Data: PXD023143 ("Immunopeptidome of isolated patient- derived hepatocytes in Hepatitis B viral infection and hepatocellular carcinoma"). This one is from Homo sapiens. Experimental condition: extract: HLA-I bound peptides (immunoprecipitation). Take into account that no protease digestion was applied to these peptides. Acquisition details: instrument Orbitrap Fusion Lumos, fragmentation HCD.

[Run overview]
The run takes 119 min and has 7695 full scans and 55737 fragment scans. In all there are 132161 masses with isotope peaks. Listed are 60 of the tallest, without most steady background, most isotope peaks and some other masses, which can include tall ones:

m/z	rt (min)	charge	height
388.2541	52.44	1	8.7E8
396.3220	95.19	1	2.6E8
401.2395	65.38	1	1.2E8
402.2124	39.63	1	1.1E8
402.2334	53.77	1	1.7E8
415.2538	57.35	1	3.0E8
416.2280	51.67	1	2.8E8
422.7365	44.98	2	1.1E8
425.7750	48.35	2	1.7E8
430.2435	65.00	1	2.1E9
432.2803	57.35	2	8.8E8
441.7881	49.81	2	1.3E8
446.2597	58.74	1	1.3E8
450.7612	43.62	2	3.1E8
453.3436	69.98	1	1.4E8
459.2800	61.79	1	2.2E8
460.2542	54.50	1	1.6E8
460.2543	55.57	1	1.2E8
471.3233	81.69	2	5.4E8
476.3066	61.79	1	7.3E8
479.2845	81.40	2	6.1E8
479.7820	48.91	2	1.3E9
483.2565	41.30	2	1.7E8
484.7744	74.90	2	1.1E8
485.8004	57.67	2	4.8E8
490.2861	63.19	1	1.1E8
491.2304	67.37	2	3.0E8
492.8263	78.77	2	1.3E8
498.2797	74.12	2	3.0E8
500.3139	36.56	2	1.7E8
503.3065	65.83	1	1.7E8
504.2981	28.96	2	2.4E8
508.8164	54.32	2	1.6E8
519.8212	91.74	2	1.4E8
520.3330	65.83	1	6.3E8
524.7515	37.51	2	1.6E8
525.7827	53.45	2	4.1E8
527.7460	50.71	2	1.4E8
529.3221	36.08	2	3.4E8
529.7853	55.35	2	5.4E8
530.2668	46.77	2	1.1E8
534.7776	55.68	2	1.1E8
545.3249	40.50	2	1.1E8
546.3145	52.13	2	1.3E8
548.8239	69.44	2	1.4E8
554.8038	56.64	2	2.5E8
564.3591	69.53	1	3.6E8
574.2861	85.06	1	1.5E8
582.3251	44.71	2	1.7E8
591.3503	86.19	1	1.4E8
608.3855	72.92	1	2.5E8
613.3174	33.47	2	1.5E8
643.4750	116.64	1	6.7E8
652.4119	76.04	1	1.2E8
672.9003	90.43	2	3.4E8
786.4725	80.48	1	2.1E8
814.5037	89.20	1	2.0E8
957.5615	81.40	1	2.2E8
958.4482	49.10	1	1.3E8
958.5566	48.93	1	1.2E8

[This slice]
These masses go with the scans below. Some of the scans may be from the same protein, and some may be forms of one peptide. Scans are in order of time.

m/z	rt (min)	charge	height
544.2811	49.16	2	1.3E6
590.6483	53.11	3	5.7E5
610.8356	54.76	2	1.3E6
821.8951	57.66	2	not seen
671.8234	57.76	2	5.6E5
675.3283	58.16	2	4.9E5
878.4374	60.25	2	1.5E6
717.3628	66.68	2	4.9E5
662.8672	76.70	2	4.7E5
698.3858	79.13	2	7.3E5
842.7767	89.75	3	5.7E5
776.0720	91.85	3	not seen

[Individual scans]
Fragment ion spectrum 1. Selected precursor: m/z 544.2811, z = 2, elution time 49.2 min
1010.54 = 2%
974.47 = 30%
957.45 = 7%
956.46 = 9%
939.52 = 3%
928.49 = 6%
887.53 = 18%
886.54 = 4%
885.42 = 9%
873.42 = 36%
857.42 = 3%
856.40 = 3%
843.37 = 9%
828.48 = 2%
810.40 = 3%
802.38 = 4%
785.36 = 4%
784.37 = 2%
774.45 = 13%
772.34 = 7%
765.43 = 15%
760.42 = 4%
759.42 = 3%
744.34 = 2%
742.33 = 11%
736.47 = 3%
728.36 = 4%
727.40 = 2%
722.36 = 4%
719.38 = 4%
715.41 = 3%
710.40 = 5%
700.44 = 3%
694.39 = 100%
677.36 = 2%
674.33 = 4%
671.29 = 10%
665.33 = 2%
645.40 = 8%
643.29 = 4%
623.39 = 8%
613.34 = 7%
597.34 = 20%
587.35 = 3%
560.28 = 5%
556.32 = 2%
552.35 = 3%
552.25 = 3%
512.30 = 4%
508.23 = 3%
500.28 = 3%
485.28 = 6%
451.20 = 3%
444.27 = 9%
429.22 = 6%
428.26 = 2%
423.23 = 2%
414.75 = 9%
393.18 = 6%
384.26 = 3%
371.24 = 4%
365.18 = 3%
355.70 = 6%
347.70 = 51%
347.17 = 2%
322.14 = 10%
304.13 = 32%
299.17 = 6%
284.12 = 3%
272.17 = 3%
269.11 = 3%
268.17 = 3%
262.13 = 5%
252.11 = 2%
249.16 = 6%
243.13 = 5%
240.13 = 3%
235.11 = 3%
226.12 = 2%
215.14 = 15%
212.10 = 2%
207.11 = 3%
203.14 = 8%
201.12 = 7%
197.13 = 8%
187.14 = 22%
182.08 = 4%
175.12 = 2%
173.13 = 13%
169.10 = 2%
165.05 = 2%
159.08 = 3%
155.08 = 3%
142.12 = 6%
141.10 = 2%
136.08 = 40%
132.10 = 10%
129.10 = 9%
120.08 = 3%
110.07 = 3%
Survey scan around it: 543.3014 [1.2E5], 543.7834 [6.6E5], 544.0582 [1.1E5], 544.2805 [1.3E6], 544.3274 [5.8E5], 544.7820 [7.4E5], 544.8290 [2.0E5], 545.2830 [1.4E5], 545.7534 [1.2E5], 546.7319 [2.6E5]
Fragment matches: {"y1": 132.10, "y2": 203.14, "y4": 423.23, "y5": 560.28, "y6": 674.33, "y7": 802.38, "y8": 873.42, "y9": 974.47, "b2": 215.14, "b6": 665.33, "b7": 722.36, "b8": 885.42, "b9": 956.46, "y7-NH3": 785.36, "y8-NH3": 856.40, "y9-NH3": 957.45, "b2-H2O": 197.13, "b3-H2O": 268.17, "a2": 187.14, "a8": 857.42, "int AQNH": 451.20, "imm H": 110.07, "imm Y": 136.08}
Likeliest peptide: ITAQNHGYAL
Est. probability: 99%
Source protein: Carbamoyl-phosphate synthase [ammonia], mitochondrial (CPS1, P31327)
Likely co-fragmented peptide: GTYAPPEVPR/2 at m/z 543.78, with b2 159.08, y1 175.12, y2 272.17, b3 322.14, y3 371.24, b4 393.18, y5 597.34, y6 694.39, y7 765.43, y8 928.49

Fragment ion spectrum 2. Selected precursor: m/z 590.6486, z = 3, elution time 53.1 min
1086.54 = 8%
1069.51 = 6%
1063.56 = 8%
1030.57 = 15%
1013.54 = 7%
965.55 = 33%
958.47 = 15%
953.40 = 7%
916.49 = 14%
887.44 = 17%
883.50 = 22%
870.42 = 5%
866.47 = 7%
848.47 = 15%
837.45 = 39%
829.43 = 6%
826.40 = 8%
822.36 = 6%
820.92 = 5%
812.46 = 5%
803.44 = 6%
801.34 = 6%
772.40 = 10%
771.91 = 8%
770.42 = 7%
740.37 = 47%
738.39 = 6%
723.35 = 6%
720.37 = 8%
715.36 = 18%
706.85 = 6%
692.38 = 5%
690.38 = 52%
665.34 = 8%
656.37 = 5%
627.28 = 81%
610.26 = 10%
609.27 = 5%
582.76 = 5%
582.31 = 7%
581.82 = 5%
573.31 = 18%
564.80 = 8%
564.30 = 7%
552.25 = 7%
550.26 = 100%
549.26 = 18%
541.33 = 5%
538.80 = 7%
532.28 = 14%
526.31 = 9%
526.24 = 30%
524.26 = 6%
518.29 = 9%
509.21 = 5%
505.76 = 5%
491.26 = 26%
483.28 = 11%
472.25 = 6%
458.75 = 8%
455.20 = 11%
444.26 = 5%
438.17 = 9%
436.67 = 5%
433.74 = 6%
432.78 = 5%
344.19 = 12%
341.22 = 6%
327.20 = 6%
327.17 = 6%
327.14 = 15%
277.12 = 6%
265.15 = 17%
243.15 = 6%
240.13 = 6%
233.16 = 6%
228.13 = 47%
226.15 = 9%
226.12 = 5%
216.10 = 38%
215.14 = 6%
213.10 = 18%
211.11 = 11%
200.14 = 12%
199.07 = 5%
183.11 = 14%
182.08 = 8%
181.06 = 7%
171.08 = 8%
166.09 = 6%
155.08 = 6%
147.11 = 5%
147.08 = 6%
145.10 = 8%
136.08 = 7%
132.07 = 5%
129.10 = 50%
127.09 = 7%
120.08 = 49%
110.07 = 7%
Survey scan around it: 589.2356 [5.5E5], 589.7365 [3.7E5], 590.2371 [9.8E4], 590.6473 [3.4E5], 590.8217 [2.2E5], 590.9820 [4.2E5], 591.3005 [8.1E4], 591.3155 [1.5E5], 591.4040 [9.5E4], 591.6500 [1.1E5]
Fragment matches: {"y2": 213.10, "y3": 327.14, "y4": 455.20, "y5": 526.24, "y6": 627.28, "y7": 740.37, "y8": 887.44, "y9": 958.47, "y10": 1086.54, "y13++": 715.36, "y14++": 771.91, "b2": 228.13, "b3": 341.22, "b7": 812.46, "b8": 883.50, "b9": 1030.57, "y4-NH3": 438.17, "y5-NH3": 509.21, "y6-H2O": 609.27, "y6-NH3": 610.26, "y7-NH3": 723.35, "y10-NH3": 1069.51, "y13-NH3++": 706.85, "b2-NH3": 211.11, "b8-NH3": 866.47, "b8-NH3++": 433.74, "b9-NH3": 1013.54, "b14-H2O++": 770.42, "a2": 200.14, "int TNK": 344.19, "int TNKQ": 472.25, "imm H": 110.07, "imm F": 120.08, "y14++ isotope": 772.40}
Likeliest peptide: LNITNKQAFITAQNHG
Est. probability: 99%
Source protein: Carbamoyl-phosphate synthase [ammonia], mitochondrial (CPS1, P31327)

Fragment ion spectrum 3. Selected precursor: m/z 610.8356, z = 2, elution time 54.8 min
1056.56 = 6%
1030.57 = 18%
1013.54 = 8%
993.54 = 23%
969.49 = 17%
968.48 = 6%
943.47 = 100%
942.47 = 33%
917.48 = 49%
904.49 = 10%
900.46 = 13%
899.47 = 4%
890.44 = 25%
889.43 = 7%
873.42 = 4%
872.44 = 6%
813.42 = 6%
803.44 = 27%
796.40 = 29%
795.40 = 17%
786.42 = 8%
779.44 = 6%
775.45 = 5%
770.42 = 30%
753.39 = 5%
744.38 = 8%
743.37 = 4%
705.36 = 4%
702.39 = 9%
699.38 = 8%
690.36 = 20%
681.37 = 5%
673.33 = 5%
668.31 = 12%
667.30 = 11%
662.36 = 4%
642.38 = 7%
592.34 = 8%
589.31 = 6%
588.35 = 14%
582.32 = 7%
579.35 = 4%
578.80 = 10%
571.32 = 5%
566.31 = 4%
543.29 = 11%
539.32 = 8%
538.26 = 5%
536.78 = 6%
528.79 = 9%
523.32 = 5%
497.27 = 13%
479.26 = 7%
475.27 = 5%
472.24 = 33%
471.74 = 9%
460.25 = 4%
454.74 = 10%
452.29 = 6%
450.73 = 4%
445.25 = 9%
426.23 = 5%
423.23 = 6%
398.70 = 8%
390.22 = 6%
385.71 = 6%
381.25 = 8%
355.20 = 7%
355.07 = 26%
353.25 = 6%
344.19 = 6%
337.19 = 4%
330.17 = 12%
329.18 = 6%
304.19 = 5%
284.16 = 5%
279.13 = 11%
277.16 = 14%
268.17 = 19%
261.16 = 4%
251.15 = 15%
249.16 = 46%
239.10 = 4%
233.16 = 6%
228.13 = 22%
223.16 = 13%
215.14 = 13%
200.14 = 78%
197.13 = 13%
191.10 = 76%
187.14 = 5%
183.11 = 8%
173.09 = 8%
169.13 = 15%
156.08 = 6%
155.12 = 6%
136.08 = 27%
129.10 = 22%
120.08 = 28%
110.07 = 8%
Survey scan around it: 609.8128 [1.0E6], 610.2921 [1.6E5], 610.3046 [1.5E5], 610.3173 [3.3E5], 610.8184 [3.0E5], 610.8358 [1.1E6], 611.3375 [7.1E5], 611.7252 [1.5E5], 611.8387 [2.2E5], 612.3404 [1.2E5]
Fragment matches: {"y2": 191.10, "y3": 304.19, "y9": 993.54, "y9++": 497.27, "b2": 228.13, "b3": 329.18, "b5": 571.32, "b6": 699.38, "b7": 770.42, "b7++": 385.71, "b8": 917.48, "b9": 1030.57, "b10++": 566.31, "y2-H2O": 173.09, "b5-H2O++": 277.16, "b6-H2O": 681.37, "b7-NH3": 753.39, "b8-H2O": 899.47, "b8-NH3": 900.46, "b8-NH3++": 450.73, "b9-NH3": 1013.54, "a2": 200.14, "int TNK": 344.19, "int QAFI": 460.25, "int KQAF": 475.27, "imm F": 120.08}
Likeliest peptide: NITNKQAFITA
Est. probability: 99%
Source protein: Carbamoyl-phosphate synthase [ammonia], mitochondrial (CPS1, P31327)

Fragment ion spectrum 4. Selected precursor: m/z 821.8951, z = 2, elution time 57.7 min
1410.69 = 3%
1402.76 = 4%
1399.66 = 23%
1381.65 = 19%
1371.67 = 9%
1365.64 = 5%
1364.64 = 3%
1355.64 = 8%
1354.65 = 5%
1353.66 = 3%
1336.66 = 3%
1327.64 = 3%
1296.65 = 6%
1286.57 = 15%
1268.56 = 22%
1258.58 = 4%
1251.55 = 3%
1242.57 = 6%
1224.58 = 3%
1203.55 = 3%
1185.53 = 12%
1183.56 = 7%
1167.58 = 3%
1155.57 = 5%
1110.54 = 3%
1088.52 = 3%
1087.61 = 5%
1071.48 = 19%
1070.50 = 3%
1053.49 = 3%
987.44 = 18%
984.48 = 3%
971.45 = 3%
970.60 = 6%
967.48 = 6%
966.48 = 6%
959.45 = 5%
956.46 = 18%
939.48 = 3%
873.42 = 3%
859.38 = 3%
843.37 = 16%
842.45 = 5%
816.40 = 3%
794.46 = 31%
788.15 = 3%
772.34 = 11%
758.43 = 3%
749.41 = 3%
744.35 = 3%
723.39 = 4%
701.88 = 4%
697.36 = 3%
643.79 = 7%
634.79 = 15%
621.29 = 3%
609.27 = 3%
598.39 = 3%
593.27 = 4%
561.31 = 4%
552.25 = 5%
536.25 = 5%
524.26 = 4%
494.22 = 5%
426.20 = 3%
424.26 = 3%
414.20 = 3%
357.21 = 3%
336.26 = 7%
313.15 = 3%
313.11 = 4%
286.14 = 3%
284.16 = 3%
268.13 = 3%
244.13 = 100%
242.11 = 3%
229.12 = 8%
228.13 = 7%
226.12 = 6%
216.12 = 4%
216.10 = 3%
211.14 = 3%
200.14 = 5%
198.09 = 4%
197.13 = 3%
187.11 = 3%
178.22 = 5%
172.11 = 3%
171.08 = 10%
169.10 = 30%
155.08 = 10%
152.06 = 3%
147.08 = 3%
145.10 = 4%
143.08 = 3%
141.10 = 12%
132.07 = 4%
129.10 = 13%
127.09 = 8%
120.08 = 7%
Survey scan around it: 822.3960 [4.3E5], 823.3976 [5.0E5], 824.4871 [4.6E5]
Fragment matches: {"y2": 147.08, "y3": 244.13, "y4": 357.21, "b5": 552.25, "b6": 609.27, "b7": 772.34, "b8": 843.37, "b9": 956.46, "b10": 1071.48, "b10++": 536.25, "b11": 1185.53, "b11++": 593.27, "b12": 1286.57, "b12++": 643.79, "b13": 1399.66, "y3-H2O": 226.12, "b2-H2O": 155.08, "b12-H2O": 1268.56, "b12-H2O++": 634.79, "b13-H2O": 1381.65, "a2": 145.10, "a5": 524.26, "a7": 744.35, "a12": 1258.58, "a13": 1371.67, "int PA-CO": 141.10, "int PA": 169.10, "int NT-H2O": 198.09, "int LP": 211.14, "int NT": 216.10, "int LD": 229.12, "int ALDN": 414.20}
Likeliest peptide: TAQNHGYALDNTLPAG
Est. probability: 99%
Source protein: Carbamoyl-phosphate synthase [ammonia], mitochondrial (CPS1, P31327)
Likely co-fragmented peptide: SMANRGQNQPVLNIT/2 at m/z 821.92, with b8 859.38, b9 987.44, b11 1183.56, b12 1296.65, b13 1410.69

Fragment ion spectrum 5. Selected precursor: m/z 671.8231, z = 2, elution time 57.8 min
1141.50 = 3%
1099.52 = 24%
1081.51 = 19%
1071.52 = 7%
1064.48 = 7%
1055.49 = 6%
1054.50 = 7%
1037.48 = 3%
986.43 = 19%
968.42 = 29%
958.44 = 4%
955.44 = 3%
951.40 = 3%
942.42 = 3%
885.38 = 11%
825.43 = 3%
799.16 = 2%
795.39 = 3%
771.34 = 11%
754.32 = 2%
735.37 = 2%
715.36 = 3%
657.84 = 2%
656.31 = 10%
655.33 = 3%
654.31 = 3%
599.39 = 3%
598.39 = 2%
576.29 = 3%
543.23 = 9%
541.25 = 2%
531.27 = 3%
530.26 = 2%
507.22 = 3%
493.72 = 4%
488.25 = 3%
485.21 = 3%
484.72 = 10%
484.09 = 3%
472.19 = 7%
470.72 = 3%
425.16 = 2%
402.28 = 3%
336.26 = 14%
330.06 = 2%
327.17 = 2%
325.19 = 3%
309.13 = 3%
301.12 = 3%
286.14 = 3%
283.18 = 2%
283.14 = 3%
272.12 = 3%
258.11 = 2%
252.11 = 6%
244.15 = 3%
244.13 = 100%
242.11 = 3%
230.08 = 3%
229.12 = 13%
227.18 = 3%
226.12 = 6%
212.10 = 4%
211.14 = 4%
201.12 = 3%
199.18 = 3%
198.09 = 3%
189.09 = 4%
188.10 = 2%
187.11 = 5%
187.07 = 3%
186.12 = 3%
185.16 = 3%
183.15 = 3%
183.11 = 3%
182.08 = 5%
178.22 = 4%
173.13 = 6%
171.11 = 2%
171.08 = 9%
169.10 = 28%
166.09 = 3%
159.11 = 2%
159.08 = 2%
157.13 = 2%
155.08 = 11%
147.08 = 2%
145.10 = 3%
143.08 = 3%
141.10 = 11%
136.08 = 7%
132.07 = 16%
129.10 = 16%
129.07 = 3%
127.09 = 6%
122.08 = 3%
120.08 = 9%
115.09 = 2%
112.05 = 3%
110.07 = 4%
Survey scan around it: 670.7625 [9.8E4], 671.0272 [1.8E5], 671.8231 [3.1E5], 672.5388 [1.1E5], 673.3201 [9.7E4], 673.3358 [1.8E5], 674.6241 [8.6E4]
Relative to scan 4, the neutral mass is about 300.14 Da lighter. The peaks in common include that scan's y2 and y3. Moved by the same mass: scan 4's b5 to 252.11 (b2 here), b6 to 309.13 (b3 here), b7 to 472.19 (b4 here), b8 to 543.23 (b5 here), b9 to 656.31 (b6 here).
Fragment matches: {"y2": 147.08, "y3": 244.13, "b2": 252.11, "b3": 309.13, "b4": 472.19, "b5": 543.23, "b6": 656.31, "b7": 771.34, "b8": 885.38, "b9": 986.43, "b9++": 493.72, "b10": 1099.52, "y2-H2O": 129.07, "y3-H2O": 226.12, "b7-NH3": 754.32, "b9-H2O": 968.42, "b9-H2O++": 484.72, "b9-NH3++": 485.21, "b10-H2O": 1081.51, "b10-H2O++": 541.25, "a9": 958.44, "a10": 1071.52, "int PA-CO": 141.10, "int PA": 169.10, "int LP-CO": 183.15, "int LD-CO": 201.12, "int LP": 211.14, "int LD": 229.12, "int DN": 230.08, "imm H": 110.07, "imm Y": 136.08}
Likeliest peptide: NHGYALDNTLPAG
Est. probability: 99%
Source protein: Carbamoyl-phosphate synthase [ammonia], mitochondrial (CPS1, P31327)

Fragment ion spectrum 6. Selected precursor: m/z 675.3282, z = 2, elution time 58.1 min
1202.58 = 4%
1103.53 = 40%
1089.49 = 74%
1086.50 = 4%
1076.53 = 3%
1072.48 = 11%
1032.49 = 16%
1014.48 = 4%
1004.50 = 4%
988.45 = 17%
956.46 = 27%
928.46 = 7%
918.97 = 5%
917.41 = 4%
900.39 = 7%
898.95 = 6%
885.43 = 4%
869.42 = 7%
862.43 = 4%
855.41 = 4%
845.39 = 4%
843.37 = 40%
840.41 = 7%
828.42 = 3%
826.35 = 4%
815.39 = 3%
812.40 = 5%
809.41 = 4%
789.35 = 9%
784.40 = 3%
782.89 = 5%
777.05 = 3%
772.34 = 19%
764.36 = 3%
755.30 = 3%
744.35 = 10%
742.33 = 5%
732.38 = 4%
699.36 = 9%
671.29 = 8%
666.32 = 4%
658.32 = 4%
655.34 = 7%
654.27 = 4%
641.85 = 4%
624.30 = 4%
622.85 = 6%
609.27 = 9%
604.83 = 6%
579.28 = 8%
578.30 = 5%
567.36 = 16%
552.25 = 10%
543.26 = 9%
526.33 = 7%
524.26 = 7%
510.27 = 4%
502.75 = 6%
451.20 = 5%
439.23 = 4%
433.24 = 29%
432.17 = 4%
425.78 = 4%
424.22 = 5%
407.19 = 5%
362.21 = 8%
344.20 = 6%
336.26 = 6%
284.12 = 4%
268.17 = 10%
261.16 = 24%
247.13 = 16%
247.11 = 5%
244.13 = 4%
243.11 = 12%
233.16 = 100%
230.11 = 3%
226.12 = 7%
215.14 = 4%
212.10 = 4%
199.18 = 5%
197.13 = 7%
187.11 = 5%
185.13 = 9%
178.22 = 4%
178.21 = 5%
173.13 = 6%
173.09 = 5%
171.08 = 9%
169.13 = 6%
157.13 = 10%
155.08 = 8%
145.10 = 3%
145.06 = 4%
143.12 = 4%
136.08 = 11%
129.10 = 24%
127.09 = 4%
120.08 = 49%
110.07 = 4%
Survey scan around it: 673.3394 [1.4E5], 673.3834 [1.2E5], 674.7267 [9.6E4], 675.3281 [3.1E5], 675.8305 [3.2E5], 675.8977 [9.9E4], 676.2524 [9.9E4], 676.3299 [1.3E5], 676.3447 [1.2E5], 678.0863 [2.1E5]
Fragment matches: {"y2": 247.13, "y7": 789.35, "y8": 917.41, "y9": 988.45, "y10": 1089.49, "y11": 1202.58, "b2": 261.16, "b3": 362.21, "b4": 433.24, "b7": 812.40, "b8": 869.42, "b9": 1032.49, "b10": 1103.53, "y8-NH3": 900.39, "y10-NH3": 1072.48, "b3-H2O": 344.20, "b6-NH3": 658.32, "b9-H2O": 1014.48, "b10-NH3": 1086.50, "b10-H2O++": 543.26, "a2": 233.16, "a9": 1004.50, "p-H2O++": 666.32, "int TA-CO": 145.10, "int TA-H2O": 155.08, "int AL-CO": 157.13, "int TA": 173.09, "int AL": 185.13, "int IT-H2O": 197.13, "int IT": 215.14, "int QN": 243.11, "imm H": 110.07, "imm F": 120.08, "imm Y": 136.08}
Likeliest peptide: FITAQNHGYALD
Est. probability: 99%
Source protein: Carbamoyl-phosphate synthase [ammonia], mitochondrial (CPS1, P31327)

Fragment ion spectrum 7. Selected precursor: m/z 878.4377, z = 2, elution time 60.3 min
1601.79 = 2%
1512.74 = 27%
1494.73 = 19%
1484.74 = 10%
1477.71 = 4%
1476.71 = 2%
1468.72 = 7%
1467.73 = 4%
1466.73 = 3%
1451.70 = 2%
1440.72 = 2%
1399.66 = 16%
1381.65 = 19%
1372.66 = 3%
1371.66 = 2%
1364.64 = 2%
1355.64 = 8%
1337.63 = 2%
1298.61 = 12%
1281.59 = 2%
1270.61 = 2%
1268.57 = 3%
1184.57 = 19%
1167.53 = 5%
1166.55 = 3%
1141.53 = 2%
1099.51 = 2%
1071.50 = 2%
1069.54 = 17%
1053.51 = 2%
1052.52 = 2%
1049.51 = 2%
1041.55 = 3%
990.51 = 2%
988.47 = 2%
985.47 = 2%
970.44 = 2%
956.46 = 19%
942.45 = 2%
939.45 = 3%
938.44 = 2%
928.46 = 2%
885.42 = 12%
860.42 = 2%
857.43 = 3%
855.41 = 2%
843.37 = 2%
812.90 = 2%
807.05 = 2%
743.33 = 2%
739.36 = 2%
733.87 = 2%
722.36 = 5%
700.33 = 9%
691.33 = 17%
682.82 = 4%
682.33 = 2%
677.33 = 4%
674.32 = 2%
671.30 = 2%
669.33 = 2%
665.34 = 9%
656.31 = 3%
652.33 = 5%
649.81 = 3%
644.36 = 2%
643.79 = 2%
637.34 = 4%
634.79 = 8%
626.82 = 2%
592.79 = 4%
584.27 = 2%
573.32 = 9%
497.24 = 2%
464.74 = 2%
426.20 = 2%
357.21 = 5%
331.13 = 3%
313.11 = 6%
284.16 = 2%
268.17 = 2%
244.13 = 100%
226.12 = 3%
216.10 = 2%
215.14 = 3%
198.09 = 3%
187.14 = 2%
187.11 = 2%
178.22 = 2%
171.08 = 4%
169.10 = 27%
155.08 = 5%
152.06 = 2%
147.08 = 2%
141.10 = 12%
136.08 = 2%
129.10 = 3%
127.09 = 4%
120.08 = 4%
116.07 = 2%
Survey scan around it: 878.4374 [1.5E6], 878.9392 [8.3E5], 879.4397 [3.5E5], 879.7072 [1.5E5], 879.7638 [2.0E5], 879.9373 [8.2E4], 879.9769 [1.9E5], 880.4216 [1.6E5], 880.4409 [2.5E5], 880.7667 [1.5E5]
Compared with scan 4, the neutral mass is about 113.09 Da heavier. Shared peaks include that scan's y2, y3 and y4. Shifted by that mass: that scan's b5 to 665.34 (b6 here), b6 to 722.36 (b7 here), b7 to 885.42 (b8 here), b8 to 956.46 (b9 here), b9 to 1069.54 (b10 here).
Fragment matches: {"y2": 147.08, "y3": 244.13, "y4": 357.21, "b2": 215.14, "b6": 665.34, "b7": 722.36, "b8": 885.42, "b9": 956.46, "b10": 1069.54, "b11": 1184.57, "b11++": 592.79, "b12": 1298.61, "b12++": 649.81, "b13": 1399.66, "b13++": 700.33, "b14": 1512.74, "y3-H2O": 226.12, "b3-H2O": 268.17, "b9-H2O": 938.44, "b10-NH3": 1052.52, "b11-H2O": 1166.55, "b11-NH3": 1167.53, "b12-NH3": 1281.59, "b13-H2O": 1381.65, "b13-H2O++": 691.33, "b14-H2O": 1494.73, "a2": 187.14, "a6": 637.34, "a8": 857.43, "a9": 928.46, "a10": 1041.55, "a12": 1270.61, "a13": 1371.66, "a14": 1484.74, "int PA-CO": 141.10, "int PA": 169.10, "int NT-H2O": 198.09, "int NT": 216.10, "int DNT-H2O": 313.11, "int DNT": 331.13, "imm Y": 136.08, "b9-H2O isotope": 939.45, "a13 isotope": 1372.66}
Likeliest peptide: ITAQNHGYALDNTLPAG
Est. probability: 99%
Source protein: Carbamoyl-phosphate synthase [ammonia], mitochondrial (CPS1, P31327)

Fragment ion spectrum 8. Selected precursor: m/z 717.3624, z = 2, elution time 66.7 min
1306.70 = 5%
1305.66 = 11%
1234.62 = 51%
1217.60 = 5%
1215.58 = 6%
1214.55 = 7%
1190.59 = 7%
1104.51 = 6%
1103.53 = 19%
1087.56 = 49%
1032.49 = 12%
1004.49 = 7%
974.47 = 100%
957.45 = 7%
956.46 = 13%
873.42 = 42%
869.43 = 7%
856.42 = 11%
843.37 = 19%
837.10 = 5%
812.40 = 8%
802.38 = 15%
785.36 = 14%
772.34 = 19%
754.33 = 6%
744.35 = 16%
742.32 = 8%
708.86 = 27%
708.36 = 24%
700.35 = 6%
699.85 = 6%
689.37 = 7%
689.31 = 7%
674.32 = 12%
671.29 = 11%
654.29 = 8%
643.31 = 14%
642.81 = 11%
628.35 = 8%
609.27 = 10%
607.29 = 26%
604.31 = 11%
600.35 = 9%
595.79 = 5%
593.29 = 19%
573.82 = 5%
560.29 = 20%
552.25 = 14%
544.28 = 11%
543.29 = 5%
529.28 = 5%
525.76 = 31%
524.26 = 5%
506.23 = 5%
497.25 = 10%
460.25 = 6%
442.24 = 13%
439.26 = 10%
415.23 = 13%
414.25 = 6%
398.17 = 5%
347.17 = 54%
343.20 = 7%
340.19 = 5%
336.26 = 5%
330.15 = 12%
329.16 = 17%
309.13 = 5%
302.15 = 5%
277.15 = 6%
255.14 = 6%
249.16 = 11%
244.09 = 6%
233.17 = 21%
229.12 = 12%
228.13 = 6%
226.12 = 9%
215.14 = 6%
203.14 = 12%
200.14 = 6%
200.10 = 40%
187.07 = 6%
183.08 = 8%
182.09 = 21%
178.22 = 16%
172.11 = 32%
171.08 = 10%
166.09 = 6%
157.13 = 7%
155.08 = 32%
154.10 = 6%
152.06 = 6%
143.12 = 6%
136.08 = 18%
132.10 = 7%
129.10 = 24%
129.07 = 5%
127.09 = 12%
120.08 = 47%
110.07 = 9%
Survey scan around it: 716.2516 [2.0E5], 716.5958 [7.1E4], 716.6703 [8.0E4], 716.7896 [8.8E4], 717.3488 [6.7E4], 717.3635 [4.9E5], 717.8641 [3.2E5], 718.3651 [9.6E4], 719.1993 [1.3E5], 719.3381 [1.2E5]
Against scan 1, this peptide measures about 346.16 Da heavier. The peaks in common include scan 1's y1, y2, y5, y6, y7, y8 and y9.
Fragment matches: {"y1": 132.10, "y2": 203.14, "y5": 560.29, "y6": 674.32, "y7": 802.38, "y8": 873.42, "y9": 974.47, "y10": 1087.56, "y10++": 544.28, "y11": 1234.62, "y12": 1305.66, "b2": 200.10, "b3": 347.17, "b4": 460.25, "y7-NH3": 785.36, "y9-H2O": 956.46, "y11-NH3": 1217.60, "b2-H2O": 182.09, "b2-NH3": 183.08, "b3-H2O": 329.16, "b3-NH3": 330.15, "b4-H2O": 442.24, "b5-H2O": 543.29, "b8-H2O": 856.42, "b9-H2O++": 497.25, "b10-H2O++": 525.76, "b11-NH3": 1214.55, "b11-H2O++": 607.29, "b12-H2O++": 642.81, "b12-NH3++": 643.31, "a2": 172.11, "p-H2O++": 708.36, "int IT": 215.14, "int NHG": 309.13, "imm H": 110.07, "imm F": 120.08, "imm Y": 136.08, "p-H2O++ isotope": 708.86}
Likeliest peptide: QAFITAQNHGYAL
Est. probability: 99%
Source protein: Carbamoyl-phosphate synthase [ammonia], mitochondrial (CPS1, P31327)

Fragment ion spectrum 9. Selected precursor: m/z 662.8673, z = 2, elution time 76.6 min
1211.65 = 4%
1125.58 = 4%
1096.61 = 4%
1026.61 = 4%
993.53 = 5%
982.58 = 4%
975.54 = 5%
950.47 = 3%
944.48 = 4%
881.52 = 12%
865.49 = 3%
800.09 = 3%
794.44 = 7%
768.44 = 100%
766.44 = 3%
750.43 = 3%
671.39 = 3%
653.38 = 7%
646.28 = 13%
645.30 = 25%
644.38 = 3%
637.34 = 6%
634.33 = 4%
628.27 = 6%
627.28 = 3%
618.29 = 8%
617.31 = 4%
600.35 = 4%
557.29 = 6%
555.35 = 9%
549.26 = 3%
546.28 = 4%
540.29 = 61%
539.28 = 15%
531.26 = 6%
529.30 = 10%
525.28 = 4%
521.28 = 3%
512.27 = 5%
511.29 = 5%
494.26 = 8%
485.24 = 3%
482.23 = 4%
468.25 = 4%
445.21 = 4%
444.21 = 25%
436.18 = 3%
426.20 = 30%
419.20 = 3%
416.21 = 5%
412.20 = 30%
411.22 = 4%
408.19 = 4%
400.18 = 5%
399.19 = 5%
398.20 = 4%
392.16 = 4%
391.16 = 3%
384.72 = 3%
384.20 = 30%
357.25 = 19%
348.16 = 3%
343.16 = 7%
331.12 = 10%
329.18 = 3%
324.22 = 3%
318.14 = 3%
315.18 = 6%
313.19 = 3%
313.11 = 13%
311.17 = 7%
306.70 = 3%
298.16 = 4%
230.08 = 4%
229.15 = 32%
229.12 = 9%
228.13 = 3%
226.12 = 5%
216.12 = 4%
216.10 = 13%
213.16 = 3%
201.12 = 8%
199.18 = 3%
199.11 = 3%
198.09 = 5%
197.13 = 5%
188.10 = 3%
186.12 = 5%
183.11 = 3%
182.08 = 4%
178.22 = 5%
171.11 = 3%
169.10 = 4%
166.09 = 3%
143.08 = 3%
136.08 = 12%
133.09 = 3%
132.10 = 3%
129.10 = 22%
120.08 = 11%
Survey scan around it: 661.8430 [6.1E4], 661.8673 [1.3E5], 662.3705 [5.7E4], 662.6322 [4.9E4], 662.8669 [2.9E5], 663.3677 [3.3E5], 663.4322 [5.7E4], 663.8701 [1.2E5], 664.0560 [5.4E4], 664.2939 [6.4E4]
Fragment matches: {"y1": 132.10, "y2": 229.15, "y3": 357.25, "y5": 600.35, "y6": 671.39, "y7": 768.44, "y7++": 384.72, "y8": 881.52, "y9": 982.58, "y10": 1096.61, "y11": 1211.65, "b2": 229.12, "b3": 343.16, "b4": 444.21, "b5": 557.29, "y10-NH3++": 540.29, "b4-H2O": 426.20, "b5-H2O": 539.28, "b9-H2O": 950.47, "a2": 201.12, "a4": 416.21, "a5": 529.30, "int PA": 169.10, "int NT-CO": 188.10, "int NT-H2O": 198.09, "int NT": 216.10, "int PAG": 226.12, "int DN": 230.08, "int NTL-H2O": 311.17, "int DNT-H2O": 313.11, "int WK": 315.18, "int NTL": 329.18, "int DNT": 331.12, "int PAGW": 412.20, "int PAGWKP": 637.34}
Likeliest peptide: LDNTLPAGWKPL
Est. probability: 99%
Source protein: Carbamoyl-phosphate synthase [ammonia], mitochondrial (CPS1, P31327)

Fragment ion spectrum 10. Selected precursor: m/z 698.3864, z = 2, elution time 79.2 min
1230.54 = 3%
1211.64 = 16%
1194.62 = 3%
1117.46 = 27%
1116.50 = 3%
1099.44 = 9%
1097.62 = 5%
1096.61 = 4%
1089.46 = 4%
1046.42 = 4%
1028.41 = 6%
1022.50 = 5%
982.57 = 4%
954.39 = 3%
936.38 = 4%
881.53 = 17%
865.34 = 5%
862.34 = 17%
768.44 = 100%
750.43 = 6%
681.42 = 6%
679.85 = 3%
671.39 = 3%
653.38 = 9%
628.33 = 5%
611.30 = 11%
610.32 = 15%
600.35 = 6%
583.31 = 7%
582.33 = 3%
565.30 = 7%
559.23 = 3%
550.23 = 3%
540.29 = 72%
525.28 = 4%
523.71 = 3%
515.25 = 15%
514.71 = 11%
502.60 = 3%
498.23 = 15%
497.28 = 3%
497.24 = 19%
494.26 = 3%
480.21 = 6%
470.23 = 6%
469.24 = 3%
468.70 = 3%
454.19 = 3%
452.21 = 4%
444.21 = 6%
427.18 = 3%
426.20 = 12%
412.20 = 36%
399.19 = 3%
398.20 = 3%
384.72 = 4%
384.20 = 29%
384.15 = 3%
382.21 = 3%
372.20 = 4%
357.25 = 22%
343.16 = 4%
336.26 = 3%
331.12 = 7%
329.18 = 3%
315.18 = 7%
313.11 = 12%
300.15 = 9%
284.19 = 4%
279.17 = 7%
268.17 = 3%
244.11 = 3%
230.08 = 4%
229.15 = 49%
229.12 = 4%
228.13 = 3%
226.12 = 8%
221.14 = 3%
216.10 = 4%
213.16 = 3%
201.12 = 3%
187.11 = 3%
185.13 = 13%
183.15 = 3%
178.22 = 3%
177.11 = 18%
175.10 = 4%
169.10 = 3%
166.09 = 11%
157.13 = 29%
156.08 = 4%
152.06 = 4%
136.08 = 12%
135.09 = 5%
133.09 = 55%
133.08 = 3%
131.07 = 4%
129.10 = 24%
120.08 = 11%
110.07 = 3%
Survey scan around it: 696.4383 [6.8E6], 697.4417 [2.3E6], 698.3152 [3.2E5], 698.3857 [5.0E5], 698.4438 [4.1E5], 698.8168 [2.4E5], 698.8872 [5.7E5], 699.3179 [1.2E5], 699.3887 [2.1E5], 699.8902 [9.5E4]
Against scan 9, this peptide measures about 71.04 Da heavier. Recurring here: that scan's y5, y6, y7, y7++, y8, y9, y10 and y11. Shifted by that mass: that scan's b2 to 300.15 (b3 here), b4 to 515.25 (b5 here), b5 to 628.33 (b6 here).
Fragment matches: {"y2": 229.15, "y3": 357.25, "y5": 600.35, "y6": 671.39, "y7": 768.44, "y7++": 384.72, "y8": 881.53, "y9": 982.57, "y10": 1096.61, "y11": 1211.64, "b2": 185.13, "b3": 300.15, "b5": 515.25, "b6": 628.33, "y10-NH3++": 540.29, "y11-NH3": 1194.62, "b5-H2O": 497.24, "b6-H2O": 610.32, "b6-NH3": 611.30, "b10-NH3": 1022.50, "a2": 157.13, "int PA": 169.10, "int LD-CO": 201.12, "int NT": 216.10, "int PAG": 226.12, "int LD": 229.12, "int DN": 230.08, "int GW": 244.11, "int DNT-H2O": 313.11, "int WK": 315.18, "int NTL": 329.18, "int DNT": 331.12, "int LDN": 343.16, "int GWK": 372.20, "int PAGW": 412.20, "int LDNT": 444.21, "y10 isotope": 1097.62}
Likeliest peptide: ALDNTLPAGWKPL
Est. probability: 99%
Source protein: Carbamoyl-phosphate synthase [ammonia], mitochondrial (CPS1, P31327)

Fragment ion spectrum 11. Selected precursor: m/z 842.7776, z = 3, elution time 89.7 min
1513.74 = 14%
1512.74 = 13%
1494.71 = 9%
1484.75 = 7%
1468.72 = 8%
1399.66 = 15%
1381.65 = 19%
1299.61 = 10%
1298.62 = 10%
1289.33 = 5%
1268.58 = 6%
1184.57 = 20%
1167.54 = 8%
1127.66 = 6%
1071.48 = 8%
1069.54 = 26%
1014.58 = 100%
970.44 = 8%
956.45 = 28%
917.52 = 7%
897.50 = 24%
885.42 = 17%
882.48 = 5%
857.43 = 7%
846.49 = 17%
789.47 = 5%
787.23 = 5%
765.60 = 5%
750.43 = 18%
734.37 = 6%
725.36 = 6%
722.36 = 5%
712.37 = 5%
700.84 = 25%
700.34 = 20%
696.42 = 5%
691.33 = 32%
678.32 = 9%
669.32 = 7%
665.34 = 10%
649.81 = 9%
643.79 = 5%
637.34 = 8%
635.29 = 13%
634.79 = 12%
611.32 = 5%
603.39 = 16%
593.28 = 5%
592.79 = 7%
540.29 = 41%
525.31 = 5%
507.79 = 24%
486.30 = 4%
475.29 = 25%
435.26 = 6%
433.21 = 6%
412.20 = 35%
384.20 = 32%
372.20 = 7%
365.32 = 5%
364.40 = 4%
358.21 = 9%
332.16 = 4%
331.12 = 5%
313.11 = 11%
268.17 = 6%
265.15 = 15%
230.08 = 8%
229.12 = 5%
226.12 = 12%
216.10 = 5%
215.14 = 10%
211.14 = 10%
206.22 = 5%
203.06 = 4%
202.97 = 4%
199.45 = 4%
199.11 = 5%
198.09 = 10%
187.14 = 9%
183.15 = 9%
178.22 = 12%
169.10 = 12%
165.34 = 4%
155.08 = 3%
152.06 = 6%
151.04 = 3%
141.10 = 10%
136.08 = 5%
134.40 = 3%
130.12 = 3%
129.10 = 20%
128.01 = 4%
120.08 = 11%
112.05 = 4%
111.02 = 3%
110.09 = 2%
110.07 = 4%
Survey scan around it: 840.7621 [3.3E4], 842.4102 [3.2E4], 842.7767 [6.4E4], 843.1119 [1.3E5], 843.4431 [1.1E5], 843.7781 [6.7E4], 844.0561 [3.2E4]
Against scan 7, this peptide measures about 770.45 Da heavier. The peaks in common include that scan's b10, b11, b11++, b12, b12++, b13, b13++ and b14. Shifted by that mass: scan 7's y2 to 917.52 (y8 here), y3 to 1014.58 (y9 here), y4 to 1127.66 (y10 here).
Fragment matches: {"y2": 265.15, "y4": 475.29, "y5": 603.39, "y6": 789.47, "y7": 846.49, "y8": 917.52, "y9": 1014.58, "y9++": 507.79, "y10": 1127.66, "b2": 215.14, "b6": 665.34, "b7": 722.36, "b8": 885.42, "b9": 956.45, "b10": 1069.54, "b11": 1184.57, "b11++": 592.79, "b12": 1298.62, "b12++": 649.81, "b13": 1399.66, "b13++": 700.34, "b14": 1512.74, "b3-H2O": 268.17, "b11-NH3": 1167.54, "b13-H2O": 1381.65, "b13-H2O++": 691.33, "a2": 187.14, "a6": 637.34, "a14": 1484.75, "int PA-CO": 141.10, "int PA": 169.10, "int LP-CO": 183.15, "int NT-H2O": 198.09, "int LP": 211.14, "int NT": 216.10, "int PAG": 226.12, "int LD": 229.12, "int DN": 230.08, "int DNT-H2O": 313.11, "int DNT": 331.12, "int PLF": 358.21, "int GWK": 372.20, "int PAGW": 412.20, "int KPLF": 486.30, "int PAGWK": 540.29, "imm H": 110.07, "imm F": 120.08, "imm Y": 136.08, "b13++ isotope": 700.84, "b12 isotope": 1299.61, "b14 isotope": 1513.74}
Likeliest peptide: ITAQNHGYALDNTLPAGWKPLFV
Est. probability: 99%
Source protein: Carbamoyl-phosphate synthase [ammonia], mitochondrial (CPS1, P31327)

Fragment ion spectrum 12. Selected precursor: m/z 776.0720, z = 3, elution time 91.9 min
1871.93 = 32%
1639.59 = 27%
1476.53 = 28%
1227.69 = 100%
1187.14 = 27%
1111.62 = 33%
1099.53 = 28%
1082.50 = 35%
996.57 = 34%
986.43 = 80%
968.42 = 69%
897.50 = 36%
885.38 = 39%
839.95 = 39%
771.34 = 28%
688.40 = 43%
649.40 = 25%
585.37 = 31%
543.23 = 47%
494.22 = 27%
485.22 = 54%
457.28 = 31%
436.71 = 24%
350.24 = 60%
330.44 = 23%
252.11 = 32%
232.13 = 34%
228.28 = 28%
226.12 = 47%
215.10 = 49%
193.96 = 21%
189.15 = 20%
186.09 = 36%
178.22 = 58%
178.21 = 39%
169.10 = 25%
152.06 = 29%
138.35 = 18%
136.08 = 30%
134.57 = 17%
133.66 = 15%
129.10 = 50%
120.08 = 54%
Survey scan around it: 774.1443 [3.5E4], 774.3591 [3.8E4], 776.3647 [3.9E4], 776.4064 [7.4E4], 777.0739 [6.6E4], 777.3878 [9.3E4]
Relative to scan 5, the neutral mass is about 983.56 Da heavier. The peaks in common include that scan's b2, b5, b7, b8 and b9. Moved by the same mass: that scan's y3 to 1227.69 (y11 here).
Fragment matches: {"y2": 232.13, "y6": 688.40, "y11": 1227.69, "b2": 252.11, "b5": 543.23, "b7": 771.34, "b8": 885.38, "b9": 986.43, "y2-NH3": 215.10, "b9-H2O": 968.42, "int PA": 169.10, "int PAG": 226.12, "int PLFV": 457.28, "imm F": 120.08, "imm Y": 136.08}
Likeliest peptide: NHGYALDNTLPAGWKPLFVNV
Est. probability: 90%
Source protein: Carbamoyl-phosphate synthase [ammonia], mitochondrial (CPS1, P31327)

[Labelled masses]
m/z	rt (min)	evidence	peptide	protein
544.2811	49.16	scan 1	ITAQNHGYAL	CPS1
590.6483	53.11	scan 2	LNITNKQAFITAQNHG	CPS1
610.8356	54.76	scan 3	NITNKQAFITA	CPS1
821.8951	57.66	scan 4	TAQNHGYALDNTLPAG	CPS1
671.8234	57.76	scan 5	NHGYALDNTLPAG	CPS1
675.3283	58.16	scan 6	FITAQNHGYALD	CPS1
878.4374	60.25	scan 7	ITAQNHGYALDNTLPAG	CPS1
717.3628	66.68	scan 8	QAFITAQNHGYAL	CPS1
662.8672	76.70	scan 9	LDNTLPAGWKPL	CPS1
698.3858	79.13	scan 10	ALDNTLPAGWKPL	CPS1
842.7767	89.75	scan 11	ITAQNHGYALDNTLPAGWKPLFV	CPS1
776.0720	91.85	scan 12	NHGYALDNTLPAGWKPLFVNV	CPS1

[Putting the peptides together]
- Scans 1, 2, 3, 4, 5, 6, 7, 8, 9, 10, 11 and 12: 12 peptides of Carbamoyl-phosphate synthase [ammonia], mitochondrial (CPS1, P31327). These scans cover residues 323-356 of its 1500 residues.